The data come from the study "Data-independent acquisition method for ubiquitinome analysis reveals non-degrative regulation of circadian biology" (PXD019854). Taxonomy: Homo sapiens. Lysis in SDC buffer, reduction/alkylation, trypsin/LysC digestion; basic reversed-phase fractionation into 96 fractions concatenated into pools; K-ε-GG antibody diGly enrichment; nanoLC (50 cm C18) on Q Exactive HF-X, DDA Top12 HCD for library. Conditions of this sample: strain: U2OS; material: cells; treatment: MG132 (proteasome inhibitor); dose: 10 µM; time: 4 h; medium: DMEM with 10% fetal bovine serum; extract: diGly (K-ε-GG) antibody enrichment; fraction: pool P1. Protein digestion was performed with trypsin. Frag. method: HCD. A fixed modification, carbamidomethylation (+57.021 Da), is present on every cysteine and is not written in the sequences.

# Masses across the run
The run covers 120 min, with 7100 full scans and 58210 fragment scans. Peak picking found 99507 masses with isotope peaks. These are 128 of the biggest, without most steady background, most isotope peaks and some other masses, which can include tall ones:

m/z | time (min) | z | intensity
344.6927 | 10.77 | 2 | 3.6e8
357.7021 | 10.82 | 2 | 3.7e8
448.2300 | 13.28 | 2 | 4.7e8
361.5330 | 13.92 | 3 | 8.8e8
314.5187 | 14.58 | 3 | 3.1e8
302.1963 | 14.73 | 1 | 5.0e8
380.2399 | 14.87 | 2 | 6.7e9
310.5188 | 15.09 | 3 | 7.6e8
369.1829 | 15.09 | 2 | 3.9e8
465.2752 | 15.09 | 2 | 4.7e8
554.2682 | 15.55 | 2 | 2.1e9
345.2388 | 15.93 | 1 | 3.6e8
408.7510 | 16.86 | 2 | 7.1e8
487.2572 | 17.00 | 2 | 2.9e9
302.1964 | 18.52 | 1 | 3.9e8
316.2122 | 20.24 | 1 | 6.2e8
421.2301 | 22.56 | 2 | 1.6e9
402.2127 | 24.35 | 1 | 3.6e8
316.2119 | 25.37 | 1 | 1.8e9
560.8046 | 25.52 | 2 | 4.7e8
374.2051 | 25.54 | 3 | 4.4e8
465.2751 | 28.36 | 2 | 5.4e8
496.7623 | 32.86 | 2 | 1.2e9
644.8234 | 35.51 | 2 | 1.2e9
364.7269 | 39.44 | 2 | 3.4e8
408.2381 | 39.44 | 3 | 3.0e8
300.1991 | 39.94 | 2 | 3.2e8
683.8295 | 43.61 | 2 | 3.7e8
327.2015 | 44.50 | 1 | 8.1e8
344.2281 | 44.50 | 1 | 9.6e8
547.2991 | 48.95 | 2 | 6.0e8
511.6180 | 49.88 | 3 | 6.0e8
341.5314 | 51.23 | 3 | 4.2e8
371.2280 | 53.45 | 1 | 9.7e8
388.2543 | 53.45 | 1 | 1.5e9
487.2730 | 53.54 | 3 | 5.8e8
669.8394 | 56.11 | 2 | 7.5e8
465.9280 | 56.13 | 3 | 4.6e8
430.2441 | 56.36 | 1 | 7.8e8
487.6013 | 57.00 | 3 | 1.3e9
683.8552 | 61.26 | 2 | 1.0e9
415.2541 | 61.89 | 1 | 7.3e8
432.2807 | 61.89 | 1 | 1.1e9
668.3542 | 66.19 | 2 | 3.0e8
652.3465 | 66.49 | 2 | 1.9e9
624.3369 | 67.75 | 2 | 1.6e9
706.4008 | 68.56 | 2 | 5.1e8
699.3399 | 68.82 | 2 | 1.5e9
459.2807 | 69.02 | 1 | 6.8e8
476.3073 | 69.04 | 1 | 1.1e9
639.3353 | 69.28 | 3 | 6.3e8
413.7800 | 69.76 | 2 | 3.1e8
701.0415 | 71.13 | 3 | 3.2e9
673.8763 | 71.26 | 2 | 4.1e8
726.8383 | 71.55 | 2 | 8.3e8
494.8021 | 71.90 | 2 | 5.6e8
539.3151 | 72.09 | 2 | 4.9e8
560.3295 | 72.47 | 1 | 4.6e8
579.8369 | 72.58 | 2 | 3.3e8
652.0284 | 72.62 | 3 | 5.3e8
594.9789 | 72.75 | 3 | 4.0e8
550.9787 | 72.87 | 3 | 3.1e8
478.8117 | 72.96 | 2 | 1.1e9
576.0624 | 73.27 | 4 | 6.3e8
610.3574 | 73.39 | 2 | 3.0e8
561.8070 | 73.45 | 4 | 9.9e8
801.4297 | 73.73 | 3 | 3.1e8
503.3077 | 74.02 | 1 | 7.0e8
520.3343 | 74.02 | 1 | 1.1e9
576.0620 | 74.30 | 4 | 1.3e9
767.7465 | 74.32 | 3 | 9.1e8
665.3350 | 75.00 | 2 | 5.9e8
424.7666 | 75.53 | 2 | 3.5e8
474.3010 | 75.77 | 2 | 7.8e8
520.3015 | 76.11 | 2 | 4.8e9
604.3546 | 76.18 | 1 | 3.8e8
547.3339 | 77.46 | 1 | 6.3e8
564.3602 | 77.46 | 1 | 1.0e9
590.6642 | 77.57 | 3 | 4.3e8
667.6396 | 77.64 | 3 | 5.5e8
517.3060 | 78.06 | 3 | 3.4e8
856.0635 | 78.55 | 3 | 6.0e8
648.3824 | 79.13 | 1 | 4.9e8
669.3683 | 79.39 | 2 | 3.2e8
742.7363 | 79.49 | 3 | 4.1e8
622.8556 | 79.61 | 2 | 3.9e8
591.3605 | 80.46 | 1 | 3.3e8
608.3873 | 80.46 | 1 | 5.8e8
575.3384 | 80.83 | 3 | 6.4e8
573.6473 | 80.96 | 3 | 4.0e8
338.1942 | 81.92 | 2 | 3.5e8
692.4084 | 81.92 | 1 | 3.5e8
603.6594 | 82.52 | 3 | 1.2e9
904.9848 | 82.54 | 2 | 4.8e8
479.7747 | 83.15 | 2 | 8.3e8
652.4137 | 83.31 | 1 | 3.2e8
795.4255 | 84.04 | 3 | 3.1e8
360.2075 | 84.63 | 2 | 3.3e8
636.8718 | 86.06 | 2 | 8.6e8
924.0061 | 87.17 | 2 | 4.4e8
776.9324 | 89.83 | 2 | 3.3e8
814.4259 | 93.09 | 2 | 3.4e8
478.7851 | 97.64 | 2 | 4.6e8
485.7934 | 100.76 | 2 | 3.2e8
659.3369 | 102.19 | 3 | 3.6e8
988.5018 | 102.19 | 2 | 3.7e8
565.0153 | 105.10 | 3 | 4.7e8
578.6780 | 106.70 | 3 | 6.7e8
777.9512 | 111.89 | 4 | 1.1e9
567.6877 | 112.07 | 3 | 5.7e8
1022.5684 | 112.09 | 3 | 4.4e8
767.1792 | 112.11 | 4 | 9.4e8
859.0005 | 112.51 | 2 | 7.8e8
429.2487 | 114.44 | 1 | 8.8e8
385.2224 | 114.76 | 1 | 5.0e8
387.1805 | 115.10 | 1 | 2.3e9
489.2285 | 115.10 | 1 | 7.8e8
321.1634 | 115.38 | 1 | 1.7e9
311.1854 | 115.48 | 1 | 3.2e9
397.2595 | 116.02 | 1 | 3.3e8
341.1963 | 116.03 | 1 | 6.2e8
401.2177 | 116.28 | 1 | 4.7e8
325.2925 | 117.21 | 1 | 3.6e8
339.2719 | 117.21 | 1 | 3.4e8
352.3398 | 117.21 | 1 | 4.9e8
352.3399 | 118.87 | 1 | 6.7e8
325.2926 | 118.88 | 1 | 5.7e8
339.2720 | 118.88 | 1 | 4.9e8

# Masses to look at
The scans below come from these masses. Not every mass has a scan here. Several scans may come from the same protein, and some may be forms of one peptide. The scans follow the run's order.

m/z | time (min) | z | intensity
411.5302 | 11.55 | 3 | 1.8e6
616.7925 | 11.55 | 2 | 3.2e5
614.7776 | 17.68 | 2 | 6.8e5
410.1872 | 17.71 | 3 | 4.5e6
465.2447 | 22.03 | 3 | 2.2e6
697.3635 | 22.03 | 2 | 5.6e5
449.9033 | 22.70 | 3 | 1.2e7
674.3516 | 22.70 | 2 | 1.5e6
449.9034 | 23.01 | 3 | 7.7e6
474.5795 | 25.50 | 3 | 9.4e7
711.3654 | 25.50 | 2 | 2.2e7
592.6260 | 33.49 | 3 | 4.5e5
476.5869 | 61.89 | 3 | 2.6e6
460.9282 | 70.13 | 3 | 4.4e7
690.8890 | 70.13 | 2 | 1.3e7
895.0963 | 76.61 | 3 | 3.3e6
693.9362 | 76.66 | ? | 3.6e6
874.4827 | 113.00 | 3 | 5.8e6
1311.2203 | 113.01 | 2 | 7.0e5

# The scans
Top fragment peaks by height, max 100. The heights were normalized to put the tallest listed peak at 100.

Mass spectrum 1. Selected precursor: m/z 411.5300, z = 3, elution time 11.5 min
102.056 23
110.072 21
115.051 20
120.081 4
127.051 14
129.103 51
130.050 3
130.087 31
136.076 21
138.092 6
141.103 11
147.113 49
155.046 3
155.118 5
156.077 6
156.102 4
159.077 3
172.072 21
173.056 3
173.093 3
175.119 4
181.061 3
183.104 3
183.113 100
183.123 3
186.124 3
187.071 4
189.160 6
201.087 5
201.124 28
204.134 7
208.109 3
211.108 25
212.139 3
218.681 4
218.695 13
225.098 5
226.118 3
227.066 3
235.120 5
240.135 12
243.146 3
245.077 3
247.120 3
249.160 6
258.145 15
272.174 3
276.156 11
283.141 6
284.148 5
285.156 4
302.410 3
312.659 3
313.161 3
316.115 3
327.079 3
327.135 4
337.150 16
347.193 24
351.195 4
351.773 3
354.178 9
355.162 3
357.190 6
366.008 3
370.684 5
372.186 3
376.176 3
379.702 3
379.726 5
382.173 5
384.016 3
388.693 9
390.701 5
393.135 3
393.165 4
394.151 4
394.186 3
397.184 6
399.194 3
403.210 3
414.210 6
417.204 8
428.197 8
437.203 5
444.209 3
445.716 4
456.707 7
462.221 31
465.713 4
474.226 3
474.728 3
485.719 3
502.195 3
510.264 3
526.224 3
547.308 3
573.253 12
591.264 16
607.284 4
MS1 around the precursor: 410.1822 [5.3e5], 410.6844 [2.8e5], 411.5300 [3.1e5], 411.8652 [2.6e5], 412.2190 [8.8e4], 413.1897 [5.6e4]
Possible sequences:
* EVGNK(gg)EDAEK, 99%
Source protein: BRCA1-A complex subunit RAP80 (UIMC1, Q96RL1)
Assignments: 147.113 y1; 276.156 y2; 347.193 y3; 462.221 y4; 591.264 y5; 417.204 y6^2; 474.226 y7^2; 129.103 y1-18; 130.087 y1-17; 444.209 y4-18; 573.253 y5-18; 465.713 y7-17^2; 211.108 b2-18; 382.173 b4-18; 312.659 b5-18^2; 102.056 a1; 201.124 a2; 258.145 a3; 316.115 int. EDA; 414.210 int. GNK(gg); 474.728 y7^2 isotope

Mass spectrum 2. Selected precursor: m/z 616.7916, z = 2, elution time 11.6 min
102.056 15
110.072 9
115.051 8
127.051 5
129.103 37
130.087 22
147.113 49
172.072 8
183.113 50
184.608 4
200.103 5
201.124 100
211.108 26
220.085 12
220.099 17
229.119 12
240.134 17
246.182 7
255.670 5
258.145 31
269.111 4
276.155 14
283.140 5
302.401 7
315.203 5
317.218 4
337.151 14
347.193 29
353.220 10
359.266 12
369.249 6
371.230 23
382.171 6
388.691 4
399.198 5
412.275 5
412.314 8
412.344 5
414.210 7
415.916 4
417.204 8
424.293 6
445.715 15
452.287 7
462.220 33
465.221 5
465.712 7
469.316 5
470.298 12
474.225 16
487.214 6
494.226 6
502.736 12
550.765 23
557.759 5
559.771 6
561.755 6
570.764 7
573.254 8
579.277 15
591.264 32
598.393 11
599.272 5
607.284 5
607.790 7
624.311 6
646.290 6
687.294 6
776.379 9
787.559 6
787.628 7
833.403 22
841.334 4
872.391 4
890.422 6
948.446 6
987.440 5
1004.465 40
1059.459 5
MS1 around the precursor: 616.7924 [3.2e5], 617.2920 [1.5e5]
Same neutral mass as scan 1, at another charge and at about the same time. Shared peaks include that scan's y1, y2, y3, y4, y5, y6^2 and y7^2.
Possible sequences:
* EVGNK(gg)EDAEK, 99%
Source protein: BRCA1-A complex subunit RAP80 (UIMC1, Q96RL1)
Assignments: 147.113 y1; 276.155 y2; 347.193 y3; 462.220 y4; 591.264 y5; 833.403 y6; 417.204 y6^2; 474.225 y7^2; 1004.465 y8; 502.736 y8^2; 229.119 b2; 129.103 y1-18; 130.087 y1-17; 573.254 y5-18; 465.221 y7-18^2; 465.712 y7-17^2; 987.440 y8-17; 494.226 y8-17^2; 211.108 b2-18; 382.171 b4-18; 624.311 b5-18; 102.056 a1; 201.124 a2; 258.145 a3; 607.790 parent-18^2; 172.072 int. GN; 414.210 int. GNK(gg); 487.214 int. K(gg)ED

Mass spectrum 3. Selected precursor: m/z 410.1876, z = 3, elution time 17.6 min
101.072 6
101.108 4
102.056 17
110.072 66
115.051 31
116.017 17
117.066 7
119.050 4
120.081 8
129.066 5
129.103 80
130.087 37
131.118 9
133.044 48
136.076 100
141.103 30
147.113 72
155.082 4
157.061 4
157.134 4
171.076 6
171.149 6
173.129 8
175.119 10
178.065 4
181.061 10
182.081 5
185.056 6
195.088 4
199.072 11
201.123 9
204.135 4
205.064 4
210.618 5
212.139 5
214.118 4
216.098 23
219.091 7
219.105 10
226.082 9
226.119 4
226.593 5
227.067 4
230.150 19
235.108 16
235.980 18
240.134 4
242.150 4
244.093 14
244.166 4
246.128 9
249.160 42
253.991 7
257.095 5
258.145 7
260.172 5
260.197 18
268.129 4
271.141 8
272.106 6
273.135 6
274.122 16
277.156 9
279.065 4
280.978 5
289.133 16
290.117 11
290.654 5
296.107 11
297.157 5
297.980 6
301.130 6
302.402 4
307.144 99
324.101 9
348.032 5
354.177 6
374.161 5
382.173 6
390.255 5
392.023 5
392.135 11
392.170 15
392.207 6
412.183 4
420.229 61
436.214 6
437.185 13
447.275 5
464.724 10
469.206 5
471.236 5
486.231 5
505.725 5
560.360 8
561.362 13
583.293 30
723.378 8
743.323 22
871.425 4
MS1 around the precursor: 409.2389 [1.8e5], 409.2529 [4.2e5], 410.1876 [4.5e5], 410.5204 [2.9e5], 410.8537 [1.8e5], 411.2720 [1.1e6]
Possible sequences:
* NEK(gg)CYLCK, 99%
Source protein: BRCA1-A complex subunit RAP80 (UIMC1, Q96RL1)
Assignments: 147.113 y1; 307.144 y2; 420.229 y3; 210.618 y3^2; 583.293 y4; 743.323 y5; 244.093 b2; 486.231 b3; 129.103 y1-18; 130.087 y1-17; 289.133 y2-18; 290.117 y2-17; 226.082 b2-18; 227.067 b2-17; 469.206 b3-17; 235.108 b3-17^2; 216.098 a2; 437.185 int. CYL; 101.108 imm(K); 102.056 imm(E); 133.044 imm(C(cam)); 136.076 imm(Y)

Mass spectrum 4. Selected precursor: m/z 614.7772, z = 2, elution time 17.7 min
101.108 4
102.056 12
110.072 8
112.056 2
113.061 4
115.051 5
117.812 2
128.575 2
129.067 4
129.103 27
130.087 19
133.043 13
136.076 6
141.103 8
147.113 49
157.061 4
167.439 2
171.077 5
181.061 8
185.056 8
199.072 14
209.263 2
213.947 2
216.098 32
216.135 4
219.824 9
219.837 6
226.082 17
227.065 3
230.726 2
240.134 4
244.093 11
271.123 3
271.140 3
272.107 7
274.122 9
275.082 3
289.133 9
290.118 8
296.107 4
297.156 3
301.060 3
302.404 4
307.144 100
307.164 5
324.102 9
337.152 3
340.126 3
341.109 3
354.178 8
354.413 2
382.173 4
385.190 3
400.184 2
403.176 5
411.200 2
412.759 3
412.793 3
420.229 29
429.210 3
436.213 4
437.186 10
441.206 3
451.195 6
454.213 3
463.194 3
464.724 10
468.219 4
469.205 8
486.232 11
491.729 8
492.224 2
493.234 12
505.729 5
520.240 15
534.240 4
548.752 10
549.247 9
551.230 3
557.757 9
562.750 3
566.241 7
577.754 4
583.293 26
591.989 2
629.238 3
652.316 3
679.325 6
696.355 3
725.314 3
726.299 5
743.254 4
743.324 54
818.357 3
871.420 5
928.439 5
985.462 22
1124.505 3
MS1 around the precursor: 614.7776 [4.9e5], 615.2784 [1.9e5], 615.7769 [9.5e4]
Same neutral mass as scan 3, at another charge and at about the same time. Recurring here: that scan's b2, b3, y1, y2, y3, y4 and y5.
Possible sequences:
* NEK(gg)CYLCK, 99%
Source protein: BRCA1-A complex subunit RAP80 (UIMC1, Q96RL1)
Assignments: 147.113 y1; 307.144 y2; 420.229 y3; 583.293 y4; 743.324 y5; 985.462 y6; 493.234 y6^2; 557.757 y7^2; 244.093 b2; 486.232 b3; 129.103 y1-18; 130.087 y1-17; 289.133 y2-18; 290.118 y2-17; 726.299 y5-17; 548.752 y7-18^2; 549.247 y7-17^2; 226.082 b2-18; 227.065 b2-17; 468.219 b3-18; 469.205 b3-17; 629.238 b4-17; 216.098 a2; 274.122 int. LC; 296.107 int. CY-28; 324.102 int. CY; 403.176 int. K(gg)C; 437.186 int. CYL; 566.241 int. K(gg)CY; 679.325 int. K(gg)CYL; 101.108 imm(K); 102.056 imm(E); 133.043 imm(C(cam)); 136.076 imm(Y)

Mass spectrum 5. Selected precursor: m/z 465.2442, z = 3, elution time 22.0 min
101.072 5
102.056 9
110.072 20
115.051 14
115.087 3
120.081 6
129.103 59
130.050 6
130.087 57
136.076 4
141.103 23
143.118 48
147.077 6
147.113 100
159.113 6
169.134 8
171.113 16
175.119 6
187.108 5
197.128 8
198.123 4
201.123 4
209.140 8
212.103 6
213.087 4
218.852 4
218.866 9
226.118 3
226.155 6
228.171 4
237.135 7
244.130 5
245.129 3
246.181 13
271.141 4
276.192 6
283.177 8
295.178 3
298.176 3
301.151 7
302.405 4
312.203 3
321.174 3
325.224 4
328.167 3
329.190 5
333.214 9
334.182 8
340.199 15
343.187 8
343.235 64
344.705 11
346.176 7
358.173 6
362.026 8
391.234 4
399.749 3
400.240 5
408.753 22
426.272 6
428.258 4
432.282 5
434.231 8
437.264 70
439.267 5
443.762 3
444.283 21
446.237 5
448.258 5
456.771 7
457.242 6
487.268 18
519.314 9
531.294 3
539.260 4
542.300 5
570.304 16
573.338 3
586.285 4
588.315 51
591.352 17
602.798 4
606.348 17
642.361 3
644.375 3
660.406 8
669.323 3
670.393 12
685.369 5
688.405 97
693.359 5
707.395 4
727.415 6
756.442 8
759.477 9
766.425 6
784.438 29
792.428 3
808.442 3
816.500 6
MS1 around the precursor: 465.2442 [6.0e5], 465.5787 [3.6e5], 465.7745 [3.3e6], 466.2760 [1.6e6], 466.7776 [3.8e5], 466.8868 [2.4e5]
Possible sequences:
* K(gg)DVETTSSVSVK, 99%
Source protein: BRCA1-A complex subunit RAP80 (UIMC1, Q96RL1)
Assignments: 147.113 y1; 246.181 y2; 333.214 y3; 432.282 y4; 519.314 y5; 606.348 y6; 707.395 y7; 808.442 y8; 358.173 b2; 457.242 b3; 586.285 b4; 129.103 y1-18; 130.087 y1-17; 228.171 y2-18; 669.323 b5-18; 102.056 imm(E)

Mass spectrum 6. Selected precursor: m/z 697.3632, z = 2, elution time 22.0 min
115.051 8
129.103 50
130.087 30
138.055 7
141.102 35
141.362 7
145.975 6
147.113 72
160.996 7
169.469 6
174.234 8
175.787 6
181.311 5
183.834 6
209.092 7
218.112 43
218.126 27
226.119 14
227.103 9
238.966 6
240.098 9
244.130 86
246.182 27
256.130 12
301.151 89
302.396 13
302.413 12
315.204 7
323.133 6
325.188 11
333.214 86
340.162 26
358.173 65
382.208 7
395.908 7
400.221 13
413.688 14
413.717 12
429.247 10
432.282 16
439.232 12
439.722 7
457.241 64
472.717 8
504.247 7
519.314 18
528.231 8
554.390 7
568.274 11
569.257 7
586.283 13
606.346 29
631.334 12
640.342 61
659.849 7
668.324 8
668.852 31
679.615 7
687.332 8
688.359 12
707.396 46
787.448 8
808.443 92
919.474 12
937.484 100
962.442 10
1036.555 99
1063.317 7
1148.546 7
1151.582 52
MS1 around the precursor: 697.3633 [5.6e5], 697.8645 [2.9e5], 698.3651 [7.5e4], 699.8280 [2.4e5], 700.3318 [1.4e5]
Same neutral mass as scan 5, at another charge and at about the same time. Shared peaks include scan 5's y1, y2, y3, y4, y5, y6, y7 and y8.
Possible sequences:
* K(gg)DVETTSSVSVK, 99%
Source protein: BRCA1-A complex subunit RAP80 (UIMC1, Q96RL1)
Assignments: 147.113 y1; 246.182 y2; 333.214 y3; 432.282 y4; 519.314 y5; 606.346 y6; 707.396 y7; 808.443 y8; 937.484 y9; 1036.555 y10; 1151.582 y11; 358.173 b2; 457.241 b3; 586.283 b4; 687.332 b5; 962.442 b8; 1148.546 b10; 129.103 y1-18; 130.087 y1-17; 315.204 y3-18; 919.474 y9-18; 340.162 b2-18; 439.232 b3-18; 568.274 b4-18; 569.257 b4-17; 472.717 b8-18^2; 429.247 a3; 688.359 parent-18^2

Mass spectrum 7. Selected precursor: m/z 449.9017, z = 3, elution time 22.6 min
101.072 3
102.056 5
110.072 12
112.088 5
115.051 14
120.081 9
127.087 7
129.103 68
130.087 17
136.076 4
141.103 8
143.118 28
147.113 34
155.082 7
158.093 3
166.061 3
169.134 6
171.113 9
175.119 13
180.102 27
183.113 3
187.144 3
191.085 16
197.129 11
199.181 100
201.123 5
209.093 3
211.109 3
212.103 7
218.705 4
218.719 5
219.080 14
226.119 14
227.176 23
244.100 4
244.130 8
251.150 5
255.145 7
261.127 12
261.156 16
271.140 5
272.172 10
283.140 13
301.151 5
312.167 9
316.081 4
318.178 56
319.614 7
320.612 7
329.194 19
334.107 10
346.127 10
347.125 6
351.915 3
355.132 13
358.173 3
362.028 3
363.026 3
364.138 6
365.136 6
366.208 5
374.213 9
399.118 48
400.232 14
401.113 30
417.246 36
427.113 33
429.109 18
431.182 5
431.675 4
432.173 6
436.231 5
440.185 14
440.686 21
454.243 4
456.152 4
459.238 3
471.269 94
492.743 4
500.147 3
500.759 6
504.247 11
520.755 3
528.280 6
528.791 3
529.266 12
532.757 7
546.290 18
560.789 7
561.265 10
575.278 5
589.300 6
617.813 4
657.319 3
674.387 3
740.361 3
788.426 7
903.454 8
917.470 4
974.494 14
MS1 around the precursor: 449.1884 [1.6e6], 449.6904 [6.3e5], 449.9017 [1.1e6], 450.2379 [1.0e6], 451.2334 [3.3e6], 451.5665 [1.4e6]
Possible sequences:
* IIM(ox)ADK(gg)EVGNK, 99%
Source protein: BRCA1-A complex subunit RAP80 (UIMC1, Q96RL1)
Assignments: 147.113 y1; 261.156 y2; 318.178 y3; 417.246 y4; 546.290 y5; 788.426 y6; 903.454 y7; 974.494 y8; 561.265 y9^2; 617.813 y10^2; 227.176 b2; 374.213 b3; 129.103 y1-18; 130.087 y1-17; 244.130 y2-17; 301.151 y3-17; 528.280 y5-18; 529.266 y5-17; 199.181 a2; 271.140 int. VGN; 334.107 int. M(ox)AD; 102.056 imm(E)

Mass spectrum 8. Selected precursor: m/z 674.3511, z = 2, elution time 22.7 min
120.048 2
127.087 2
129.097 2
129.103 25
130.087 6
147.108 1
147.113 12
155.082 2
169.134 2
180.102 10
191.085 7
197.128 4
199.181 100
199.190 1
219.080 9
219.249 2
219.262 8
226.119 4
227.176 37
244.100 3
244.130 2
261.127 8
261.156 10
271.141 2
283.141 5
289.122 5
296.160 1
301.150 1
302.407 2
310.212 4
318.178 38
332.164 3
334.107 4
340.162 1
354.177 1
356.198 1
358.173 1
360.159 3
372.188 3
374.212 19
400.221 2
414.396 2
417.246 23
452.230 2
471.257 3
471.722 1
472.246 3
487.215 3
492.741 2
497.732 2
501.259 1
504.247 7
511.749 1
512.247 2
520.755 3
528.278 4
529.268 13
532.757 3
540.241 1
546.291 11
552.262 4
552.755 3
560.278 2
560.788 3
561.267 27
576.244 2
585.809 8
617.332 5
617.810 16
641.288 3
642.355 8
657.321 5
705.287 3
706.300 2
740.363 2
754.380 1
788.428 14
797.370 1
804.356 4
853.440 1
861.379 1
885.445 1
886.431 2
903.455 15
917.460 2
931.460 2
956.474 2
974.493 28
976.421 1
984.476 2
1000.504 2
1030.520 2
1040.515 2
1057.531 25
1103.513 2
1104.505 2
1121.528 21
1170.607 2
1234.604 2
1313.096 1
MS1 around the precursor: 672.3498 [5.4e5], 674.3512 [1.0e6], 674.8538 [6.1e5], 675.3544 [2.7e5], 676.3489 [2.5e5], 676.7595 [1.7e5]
Same neutral mass as scan 7, in a different charge state and at about the same time. The peaks in common include scan 7's y3, y4, y5, y6, y7, y8, y9^2 and y10^2.
Possible sequences:
* IIM(ox)ADK(gg)EVGNK, 99%
Source protein: BRCA1-A complex subunit RAP80 (UIMC1, Q96RL1)
Assignments: 147.113 y1; 261.156 y2; 318.178 y3; 417.246 y4; 546.291 y5; 788.428 y6; 903.455 y7; 452.230 y7^2; 974.493 y8; 1121.528 y9; 561.267 y9^2; 1234.604 y10; 617.810 y10^2; 227.176 b2; 374.212 b3; 560.278 b5; 931.460 b7; 1030.520 b8; 129.103 y1-18; 130.087 y1-17; 244.130 y2-17; 301.150 y3-17; 400.221 y4-17; 528.278 y5-18; 529.268 y5-17; 885.445 y7-18; 886.431 y7-17; 956.474 y8-18; 1057.531 y9-64; 1103.513 y9-18; 1104.505 y9-17; 552.262 y9-18^2; 552.755 y9-17^2; 1170.607 y10-64; 585.809 y10-64^2; 310.212 b3-64; 356.198 b3-18; 199.181 a2; 642.355 parent-64^2; 191.085 int. M(ox)A-28; 219.080 int. M(ox)A; 261.127 int. IM(ox); 271.141 int. VGN; 332.164 int. IM(ox)A; 334.107 int. M(ox)AD; 354.177 int. K(gg)E-18; 358.173 int. DK(gg); 372.188 int. K(gg)E; 471.257 int. K(gg)EV; 487.215 int. DK(gg)E; 576.244 int. M(ox)ADK(gg)

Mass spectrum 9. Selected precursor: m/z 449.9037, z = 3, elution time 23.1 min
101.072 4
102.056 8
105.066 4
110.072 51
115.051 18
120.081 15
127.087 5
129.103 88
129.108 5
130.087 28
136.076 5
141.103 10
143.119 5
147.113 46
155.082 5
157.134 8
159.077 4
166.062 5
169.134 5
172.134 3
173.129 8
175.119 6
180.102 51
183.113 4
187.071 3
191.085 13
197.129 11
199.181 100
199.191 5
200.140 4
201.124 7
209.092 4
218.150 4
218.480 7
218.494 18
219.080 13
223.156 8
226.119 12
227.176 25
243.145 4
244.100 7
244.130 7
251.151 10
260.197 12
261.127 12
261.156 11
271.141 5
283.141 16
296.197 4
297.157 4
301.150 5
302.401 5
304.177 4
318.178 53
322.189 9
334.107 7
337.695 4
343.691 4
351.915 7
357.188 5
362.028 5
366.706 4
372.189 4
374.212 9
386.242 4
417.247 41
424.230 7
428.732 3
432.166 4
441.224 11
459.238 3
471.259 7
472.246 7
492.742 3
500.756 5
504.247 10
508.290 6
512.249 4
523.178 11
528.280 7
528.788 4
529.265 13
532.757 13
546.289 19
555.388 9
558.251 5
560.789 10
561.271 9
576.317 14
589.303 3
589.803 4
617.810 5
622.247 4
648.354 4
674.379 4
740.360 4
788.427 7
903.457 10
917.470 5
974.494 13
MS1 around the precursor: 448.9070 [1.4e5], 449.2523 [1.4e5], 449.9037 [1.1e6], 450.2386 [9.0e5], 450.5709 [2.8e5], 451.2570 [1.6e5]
Same neutral mass as scan 8, at another charge and at about the same time. The peaks in common include that scan's y3, y4, y5, y6, y7, y8, y9^2 and y10^2.
Possible sequences:
* IIM(ox)ADK(gg)EVGNK, 99%
Source protein: BRCA1-A complex subunit RAP80 (UIMC1, Q96RL1)
Assignments: 147.113 y1; 261.156 y2; 318.178 y3; 417.247 y4; 546.289 y5; 788.427 y6; 903.457 y7; 974.494 y8; 561.271 y9^2; 617.810 y10^2; 227.176 b2; 374.212 b3; 129.103 y1-18; 130.087 y1-17; 243.145 y2-18; 244.130 y2-17; 301.150 y3-17; 528.280 y5-18; 529.265 y5-17; 199.181 a2; 271.141 int. VGN; 334.107 int. M(ox)AD; 471.259 int. K(gg)EV; 558.251 int. ADK(gg)E; 102.056 imm(E)

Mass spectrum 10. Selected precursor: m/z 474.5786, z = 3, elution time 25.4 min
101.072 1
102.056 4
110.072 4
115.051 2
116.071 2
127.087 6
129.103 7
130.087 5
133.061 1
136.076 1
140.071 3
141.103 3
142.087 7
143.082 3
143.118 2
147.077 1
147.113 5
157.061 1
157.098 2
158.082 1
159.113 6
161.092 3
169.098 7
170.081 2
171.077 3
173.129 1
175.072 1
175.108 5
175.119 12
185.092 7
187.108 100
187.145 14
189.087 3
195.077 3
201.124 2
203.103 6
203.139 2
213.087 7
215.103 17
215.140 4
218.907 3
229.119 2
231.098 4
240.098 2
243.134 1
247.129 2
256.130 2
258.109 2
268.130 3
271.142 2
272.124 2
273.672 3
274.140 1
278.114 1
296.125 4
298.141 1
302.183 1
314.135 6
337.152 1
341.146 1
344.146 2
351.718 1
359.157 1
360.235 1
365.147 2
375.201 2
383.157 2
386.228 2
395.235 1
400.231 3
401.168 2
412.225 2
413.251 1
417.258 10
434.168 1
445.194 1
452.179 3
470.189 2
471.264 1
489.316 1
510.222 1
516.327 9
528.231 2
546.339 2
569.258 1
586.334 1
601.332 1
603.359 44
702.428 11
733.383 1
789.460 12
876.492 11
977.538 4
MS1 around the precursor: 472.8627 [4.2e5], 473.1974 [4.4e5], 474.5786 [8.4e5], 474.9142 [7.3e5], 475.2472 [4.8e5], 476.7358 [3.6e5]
Possible sequences:
* DVETTSSVSVK(gg)R, 99%
Source protein: BRCA1-A complex subunit RAP80 (UIMC1, Q96RL1)
Assignments: 175.119 y1; 417.258 y2; 516.327 y3; 603.359 y4; 302.183 y4^2; 702.428 y5; 351.718 y5^2; 789.460 y6; 395.235 y6^2; 876.492 y7; 977.538 y8; 215.103 b2; 344.146 b3; 445.194 b4; 400.231 y2-17; 586.334 y4-17; 386.228 y6-18^2; 528.231 b5-18; 187.108 a2; 147.077 int. SS-28; 157.061 int. SS-18; 161.092 int. TS-28; 171.077 int. TS-18; 175.072 int. SS; 175.108 int. TT-28; 185.092 int. TT-18; 189.087 int. TS; 201.124 int. VE-28; 203.103 int. TT; 213.087 int. ET-18; 229.119 int. VE; 231.098 int. ET; 256.130 int. SSV-18; 274.140 int. SSV; 102.056 imm(E)

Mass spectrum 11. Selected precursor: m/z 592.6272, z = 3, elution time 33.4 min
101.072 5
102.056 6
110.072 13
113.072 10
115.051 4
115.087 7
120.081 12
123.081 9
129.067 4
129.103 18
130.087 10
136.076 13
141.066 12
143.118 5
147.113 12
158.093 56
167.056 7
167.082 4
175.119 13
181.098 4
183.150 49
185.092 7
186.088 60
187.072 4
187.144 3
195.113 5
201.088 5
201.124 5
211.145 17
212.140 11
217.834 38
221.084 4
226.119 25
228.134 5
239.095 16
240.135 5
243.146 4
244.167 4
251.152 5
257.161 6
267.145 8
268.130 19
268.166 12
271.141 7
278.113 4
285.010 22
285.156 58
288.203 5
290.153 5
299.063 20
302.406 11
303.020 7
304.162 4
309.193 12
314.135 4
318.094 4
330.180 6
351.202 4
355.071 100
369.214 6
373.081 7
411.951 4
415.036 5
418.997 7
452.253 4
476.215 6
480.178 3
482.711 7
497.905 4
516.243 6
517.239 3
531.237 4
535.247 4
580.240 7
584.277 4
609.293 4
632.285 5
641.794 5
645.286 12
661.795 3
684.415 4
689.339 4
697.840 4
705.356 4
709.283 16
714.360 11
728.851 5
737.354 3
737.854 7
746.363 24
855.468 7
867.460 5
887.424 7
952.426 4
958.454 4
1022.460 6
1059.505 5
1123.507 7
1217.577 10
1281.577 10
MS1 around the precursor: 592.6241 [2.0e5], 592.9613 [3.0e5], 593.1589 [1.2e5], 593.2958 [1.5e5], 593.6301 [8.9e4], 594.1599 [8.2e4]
Possible sequences:
* NAVPLGTTAK(gg)EEM(ox)ER, 99%
Source protein: Succinate dehydrogenase cytochrome b560 subunit, mitochondrial (SDHC, Q99643)
Assignments: 175.119 y1; 304.162 y2; 580.240 y4; 709.283 y5; 476.215 y6^2; 1022.460 y7; 1123.507 y8; 1281.577 y10; 697.840 y11^2; 746.363 y12^2; 186.088 b2; 285.156 b3; 516.243 y4-64; 645.286 y5-64; 887.424 y6-64; 958.454 y7-64; 1059.505 y8-64; 1217.577 y10-64; 632.285 y10-18^2; 714.360 y12-64^2; 737.354 y12-18^2; 737.854 y12-17^2; 267.145 b3-18; 268.130 b3-17; 158.093 a2; 257.161 a3; 268.166 int. AVP; 369.214 int. PLGT; 102.056 imm(E)

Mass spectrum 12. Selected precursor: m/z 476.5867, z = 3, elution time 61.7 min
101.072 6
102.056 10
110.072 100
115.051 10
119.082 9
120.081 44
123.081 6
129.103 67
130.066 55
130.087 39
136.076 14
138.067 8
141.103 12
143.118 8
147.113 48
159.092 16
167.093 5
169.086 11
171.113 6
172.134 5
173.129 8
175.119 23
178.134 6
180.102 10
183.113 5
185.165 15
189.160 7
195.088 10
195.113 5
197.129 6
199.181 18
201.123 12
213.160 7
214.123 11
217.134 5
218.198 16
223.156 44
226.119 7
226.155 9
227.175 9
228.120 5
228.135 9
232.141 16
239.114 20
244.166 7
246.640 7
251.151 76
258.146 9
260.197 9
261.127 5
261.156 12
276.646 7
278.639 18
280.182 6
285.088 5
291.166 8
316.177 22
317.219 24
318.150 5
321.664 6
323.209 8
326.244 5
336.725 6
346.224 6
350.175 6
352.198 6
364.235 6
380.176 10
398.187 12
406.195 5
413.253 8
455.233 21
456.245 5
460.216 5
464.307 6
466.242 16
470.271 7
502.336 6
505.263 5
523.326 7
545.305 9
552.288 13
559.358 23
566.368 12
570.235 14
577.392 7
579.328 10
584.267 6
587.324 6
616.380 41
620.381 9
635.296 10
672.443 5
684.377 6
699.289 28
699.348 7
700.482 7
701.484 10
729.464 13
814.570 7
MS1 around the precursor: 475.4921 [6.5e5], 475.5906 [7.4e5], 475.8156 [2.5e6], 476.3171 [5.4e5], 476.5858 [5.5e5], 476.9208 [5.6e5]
Possible sequences:
* HLM(ox)WDLGK(gg)GLK, 99%
Source protein: Succinate dehydrogenase cytochrome b560 subunit, mitochondrial (SDHC, Q99643)
Assignments: 147.113 y1; 260.197 y2; 317.219 y3; 559.358 y4; 280.182 y4^2; 616.380 y5; 729.464 y6; 251.151 b2; 398.187 b3; 584.267 b4; 699.289 b5; 129.103 y1-18; 130.087 y1-17; 380.176 b3-18; 635.296 b5-64; 223.156 a2; 413.253 int. LGK(gg); 470.271 int. LGK(gg)G; 110.072 imm(H); 159.092 imm(W)

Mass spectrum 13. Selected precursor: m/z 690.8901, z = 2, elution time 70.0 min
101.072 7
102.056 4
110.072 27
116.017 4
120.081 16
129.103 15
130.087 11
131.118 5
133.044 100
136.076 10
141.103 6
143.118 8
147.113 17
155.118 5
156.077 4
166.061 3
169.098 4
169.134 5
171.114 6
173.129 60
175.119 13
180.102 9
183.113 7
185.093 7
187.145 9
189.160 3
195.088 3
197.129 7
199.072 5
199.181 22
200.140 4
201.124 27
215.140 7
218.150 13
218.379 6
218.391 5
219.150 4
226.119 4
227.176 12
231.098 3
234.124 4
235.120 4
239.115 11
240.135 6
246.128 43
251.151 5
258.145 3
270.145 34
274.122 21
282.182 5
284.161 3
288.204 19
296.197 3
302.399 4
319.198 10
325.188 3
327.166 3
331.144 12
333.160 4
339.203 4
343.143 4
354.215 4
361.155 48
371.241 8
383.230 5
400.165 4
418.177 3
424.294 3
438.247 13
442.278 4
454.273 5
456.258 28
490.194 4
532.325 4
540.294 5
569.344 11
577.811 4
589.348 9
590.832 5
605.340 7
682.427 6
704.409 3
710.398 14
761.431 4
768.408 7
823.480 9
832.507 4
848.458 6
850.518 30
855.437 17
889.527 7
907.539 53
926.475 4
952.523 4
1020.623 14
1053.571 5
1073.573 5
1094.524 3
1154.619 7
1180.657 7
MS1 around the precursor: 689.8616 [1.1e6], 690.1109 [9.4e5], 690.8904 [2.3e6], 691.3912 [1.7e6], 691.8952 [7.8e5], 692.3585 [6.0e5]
Possible sequences:
* SLCLGPALIHTAK, 99%
Source protein: Succinate dehydrogenase cytochrome b560 subunit, mitochondrial (SDHC, Q99643)
Assignments: 147.113 y1; 218.150 y2; 319.198 y3; 456.258 y4; 569.344 y5; 682.427 y6; 850.518 y8; 907.539 y9; 454.273 y9^2; 1020.623 y10; 1180.657 y11; 590.832 y11^2; 201.124 b2; 361.155 b3; 129.103 y1-18; 130.087 y1-17; 200.140 y2-18; 438.247 y4-18; 832.507 y8-18; 889.527 y9-18; 183.113 b2-18; 343.143 b3-18; 173.129 a2; 333.160 a3; 226.119 int. GPA; 282.182 int. PAL; 331.144 int. CLG; 339.203 int. LGPA; 532.325 int. PALIH; 110.072 imm(H); 133.044 imm(C(cam))

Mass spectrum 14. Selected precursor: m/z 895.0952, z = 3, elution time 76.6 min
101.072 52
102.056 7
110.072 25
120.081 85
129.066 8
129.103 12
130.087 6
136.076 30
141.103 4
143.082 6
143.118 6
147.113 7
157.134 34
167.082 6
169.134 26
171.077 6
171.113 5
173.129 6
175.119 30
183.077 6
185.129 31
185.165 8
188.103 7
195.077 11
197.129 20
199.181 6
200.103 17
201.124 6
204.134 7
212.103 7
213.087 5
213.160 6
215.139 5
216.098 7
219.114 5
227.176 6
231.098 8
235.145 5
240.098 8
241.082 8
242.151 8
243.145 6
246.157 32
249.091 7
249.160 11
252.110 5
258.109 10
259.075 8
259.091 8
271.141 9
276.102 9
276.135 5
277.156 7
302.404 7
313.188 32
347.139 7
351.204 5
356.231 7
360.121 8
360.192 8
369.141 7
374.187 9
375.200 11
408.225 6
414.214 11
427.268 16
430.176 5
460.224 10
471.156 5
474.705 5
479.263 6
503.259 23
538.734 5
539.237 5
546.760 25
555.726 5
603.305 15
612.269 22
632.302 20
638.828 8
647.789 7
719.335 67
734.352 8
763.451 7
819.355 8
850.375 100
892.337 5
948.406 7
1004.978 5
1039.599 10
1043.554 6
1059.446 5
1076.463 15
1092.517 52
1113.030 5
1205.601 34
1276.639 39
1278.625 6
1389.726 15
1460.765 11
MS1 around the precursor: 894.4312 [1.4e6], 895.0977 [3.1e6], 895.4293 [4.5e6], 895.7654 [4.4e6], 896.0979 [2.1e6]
Possible sequences:
* IAQM(ox)TEEEQFALALK(gg)MSEQEAR, 99%
Source protein: BRCA1-A complex subunit RAP80 (UIMC1, Q96RL1)
Assignments: 175.119 y1; 246.157 y2; 375.200 y3; 188.103 y3^2; 503.259 y4; 632.302 y5; 719.335 y6; 850.375 y7; 1092.517 y8; 546.760 y8^2; 1205.601 y9; 603.305 y9^2; 1276.639 y10; 638.828 y10^2; 1389.726 y11; 1460.765 y12; 185.129 b2; 313.188 b3; 460.224 b4; 819.355 b7; 948.406 b8; 1076.463 b9; 1059.446 b9-17; 157.134 a2; 200.103 int. AQ; 213.087 int. TE-18; 219.114 int. FA; 231.098 int. TE; 240.098 int. EQ-18; 241.082 int. EE-18; 249.091 int. M(ox)T; 258.109 int. EQ; 259.091 int. EE; 276.102 int. QM(ox); 276.135 int. QF; 347.139 int. AQM(ox); 356.231 int. LK(gg); 374.187 int. K(gg)M; 427.268 int. ALK(gg); 101.072 imm(Q); 102.056 imm(E); 120.081 imm(F)

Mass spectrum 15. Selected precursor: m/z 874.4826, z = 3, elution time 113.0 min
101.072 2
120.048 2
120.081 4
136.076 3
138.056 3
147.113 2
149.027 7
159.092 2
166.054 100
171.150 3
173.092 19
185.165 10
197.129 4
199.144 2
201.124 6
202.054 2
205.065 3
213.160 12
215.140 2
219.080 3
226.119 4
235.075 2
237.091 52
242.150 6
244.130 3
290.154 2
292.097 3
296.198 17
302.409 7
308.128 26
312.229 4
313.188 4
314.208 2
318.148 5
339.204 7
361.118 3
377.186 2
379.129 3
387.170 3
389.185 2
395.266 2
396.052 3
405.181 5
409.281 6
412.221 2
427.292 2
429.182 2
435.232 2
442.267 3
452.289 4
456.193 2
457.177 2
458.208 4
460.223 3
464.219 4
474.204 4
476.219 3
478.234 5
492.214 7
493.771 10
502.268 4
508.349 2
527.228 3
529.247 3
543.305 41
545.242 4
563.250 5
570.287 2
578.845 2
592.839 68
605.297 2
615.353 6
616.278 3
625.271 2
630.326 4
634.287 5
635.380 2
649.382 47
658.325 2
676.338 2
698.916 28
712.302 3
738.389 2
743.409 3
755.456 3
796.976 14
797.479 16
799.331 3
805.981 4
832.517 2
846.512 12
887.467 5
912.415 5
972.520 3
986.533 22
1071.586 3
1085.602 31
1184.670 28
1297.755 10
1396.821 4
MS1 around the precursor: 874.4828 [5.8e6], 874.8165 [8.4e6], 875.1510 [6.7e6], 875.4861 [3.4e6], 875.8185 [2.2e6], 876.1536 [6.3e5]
Possible sequences:
* IPQLYQSGVVVLVLTVLSSM(ox)GLAAM(ox), 98%
Source protein: Succinate dehydrogenase cytochrome b560 subunit, mitochondrial (SDHC, Q99643)
Assignments: 166.054 y1; 237.091 y2; 308.128 y3; 478.234 y5; 625.271 y6; 712.302 y7; 799.331 y8; 912.415 y9; 339.204 b3; 452.289 b4; 615.353 b5; 743.409 b6; 887.467 b8; 986.533 b9; 1085.602 b10; 1184.670 b11; 1297.755 b12; 1396.821 b13; 173.092 y2-64; 219.080 y2-18; 244.130 y3-64; 242.150 int. GLA; 292.097 int. SM(ox)G; 296.198 int. VLT-18; 312.229 int. VVL; 313.188 int. GLAA; 314.208 int. VLT; 318.148 int. M(ox)GL; 379.129 int. SSM(ox)G; 389.185 int. M(ox)GLA; 405.181 int. SM(ox)GL; 427.292 int. LVLT; 502.268 int. PQLY; 630.326 int. PQLYQ; 101.072 imm(Q); 136.076 imm(Y)

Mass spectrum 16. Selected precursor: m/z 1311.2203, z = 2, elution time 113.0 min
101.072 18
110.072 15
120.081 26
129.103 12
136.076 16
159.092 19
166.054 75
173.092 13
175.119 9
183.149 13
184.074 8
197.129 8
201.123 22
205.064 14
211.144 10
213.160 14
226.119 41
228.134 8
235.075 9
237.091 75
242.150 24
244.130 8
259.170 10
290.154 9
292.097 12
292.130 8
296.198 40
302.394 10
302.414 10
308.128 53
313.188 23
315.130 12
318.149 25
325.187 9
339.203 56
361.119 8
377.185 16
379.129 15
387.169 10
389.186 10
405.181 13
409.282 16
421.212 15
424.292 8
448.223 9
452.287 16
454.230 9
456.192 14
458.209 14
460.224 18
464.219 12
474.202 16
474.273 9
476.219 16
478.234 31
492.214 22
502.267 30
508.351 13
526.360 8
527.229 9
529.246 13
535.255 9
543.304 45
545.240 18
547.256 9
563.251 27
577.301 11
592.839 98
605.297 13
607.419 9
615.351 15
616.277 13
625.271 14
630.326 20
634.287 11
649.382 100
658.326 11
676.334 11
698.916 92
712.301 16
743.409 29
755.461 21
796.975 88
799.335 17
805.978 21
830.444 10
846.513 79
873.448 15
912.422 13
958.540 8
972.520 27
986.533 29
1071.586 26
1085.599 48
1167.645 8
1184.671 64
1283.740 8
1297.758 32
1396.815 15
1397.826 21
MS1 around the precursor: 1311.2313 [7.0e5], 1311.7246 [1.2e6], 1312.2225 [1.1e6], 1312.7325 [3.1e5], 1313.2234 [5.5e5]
Same neutral mass as scan 15, in a different charge state and at about the same time. The peaks in common include scan 15's y1, y2, y3, y5, y6, y7, y8 and y9.
Possible sequences:
* IPQLYQSGVVVLVLTVLSSM(ox)GLAAM(ox), 98%
Source protein: Succinate dehydrogenase cytochrome b560 subunit, mitochondrial (SDHC, Q99643)
Assignments: 166.054 y1; 237.091 y2; 308.128 y3; 421.212 y4; 478.234 y5; 625.271 y6; 712.301 y7; 799.335 y8; 912.422 y9; 211.144 b2; 339.203 b3; 452.287 b4; 615.351 b5; 743.409 b6; 830.444 b7; 986.533 b9; 1085.599 b10; 1184.671 b11; 1297.758 b12; 1396.815 b13; 173.092 y2-64; 244.130 y3-64; 1167.645 b11-17; 183.149 a2; 424.292 a4; 958.540 a9; 242.150 int. GLA; 292.097 int. SM(ox)G; 313.188 int. GLAA; 318.149 int. M(ox)GL; 379.129 int. SSM(ox)G; 389.186 int. M(ox)GLA; 405.181 int. SM(ox)GL; 502.267 int. PQLY; 630.326 int. PQLYQ; 101.072 imm(Q); 136.076 imm(Y); 1397.826 b13 isotope

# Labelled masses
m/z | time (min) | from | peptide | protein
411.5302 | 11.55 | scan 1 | EVGNK(gg)EDAEK | UIMC1
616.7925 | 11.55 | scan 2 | EVGNK(gg)EDAEK | UIMC1
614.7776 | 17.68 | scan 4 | NEK(gg)CYLCK | UIMC1
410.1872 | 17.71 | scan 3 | NEK(gg)CYLCK | UIMC1
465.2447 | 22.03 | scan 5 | K(gg)DVETTSSVSVK | UIMC1
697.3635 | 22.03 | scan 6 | K(gg)DVETTSSVSVK | UIMC1
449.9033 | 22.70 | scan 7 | IIM(ox)ADK(gg)EVGNK | UIMC1
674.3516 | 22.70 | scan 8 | IIM(ox)ADK(gg)EVGNK | UIMC1
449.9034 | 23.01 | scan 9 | IIM(ox)ADK(gg)EVGNK | UIMC1
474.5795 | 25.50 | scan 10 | DVETTSSVSVK(gg)R | UIMC1
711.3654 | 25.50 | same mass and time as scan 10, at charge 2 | DVETTSSVSVK(gg)R | UIMC1
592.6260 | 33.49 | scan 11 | NAVPLGTTAK(gg)EEM(ox)ER | SDHC
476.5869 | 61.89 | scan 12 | HLM(ox)WDLGK(gg)GLK | SDHC
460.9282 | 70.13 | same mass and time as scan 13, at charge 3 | SLCLGPALIHTAK | SDHC
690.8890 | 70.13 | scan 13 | SLCLGPALIHTAK | SDHC
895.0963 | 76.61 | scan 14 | IAQM(ox)TEEEQFALALK(gg)MSEQEAR | UIMC1
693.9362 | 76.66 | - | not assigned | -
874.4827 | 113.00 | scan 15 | IPQLYQSGVVVLVLTVLSSM(ox)GLAAM(ox) | SDHC
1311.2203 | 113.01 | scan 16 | IPQLYQSGVVVLVLTVLSSM(ox)GLAAM(ox) | SDHC

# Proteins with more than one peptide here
- Scans 1, 2, 3, 4, 5, 6, 7, 8, 9, 10 and 14: 6 peptides of BRCA1-A complex subunit RAP80 (UIMC1, Q96RL1). These scans cover residues 20-32, 76-97, 475-490 and 560-567 of its 719 residues.
- Scans 11, 12, 13, 15 and 16: 4 peptides of Succinate dehydrogenase cytochrome b560 subunit, mitochondrial (SDHC, Q99643). These scans cover residues 26-40, 105-117 and 134-169 of its 169 residues.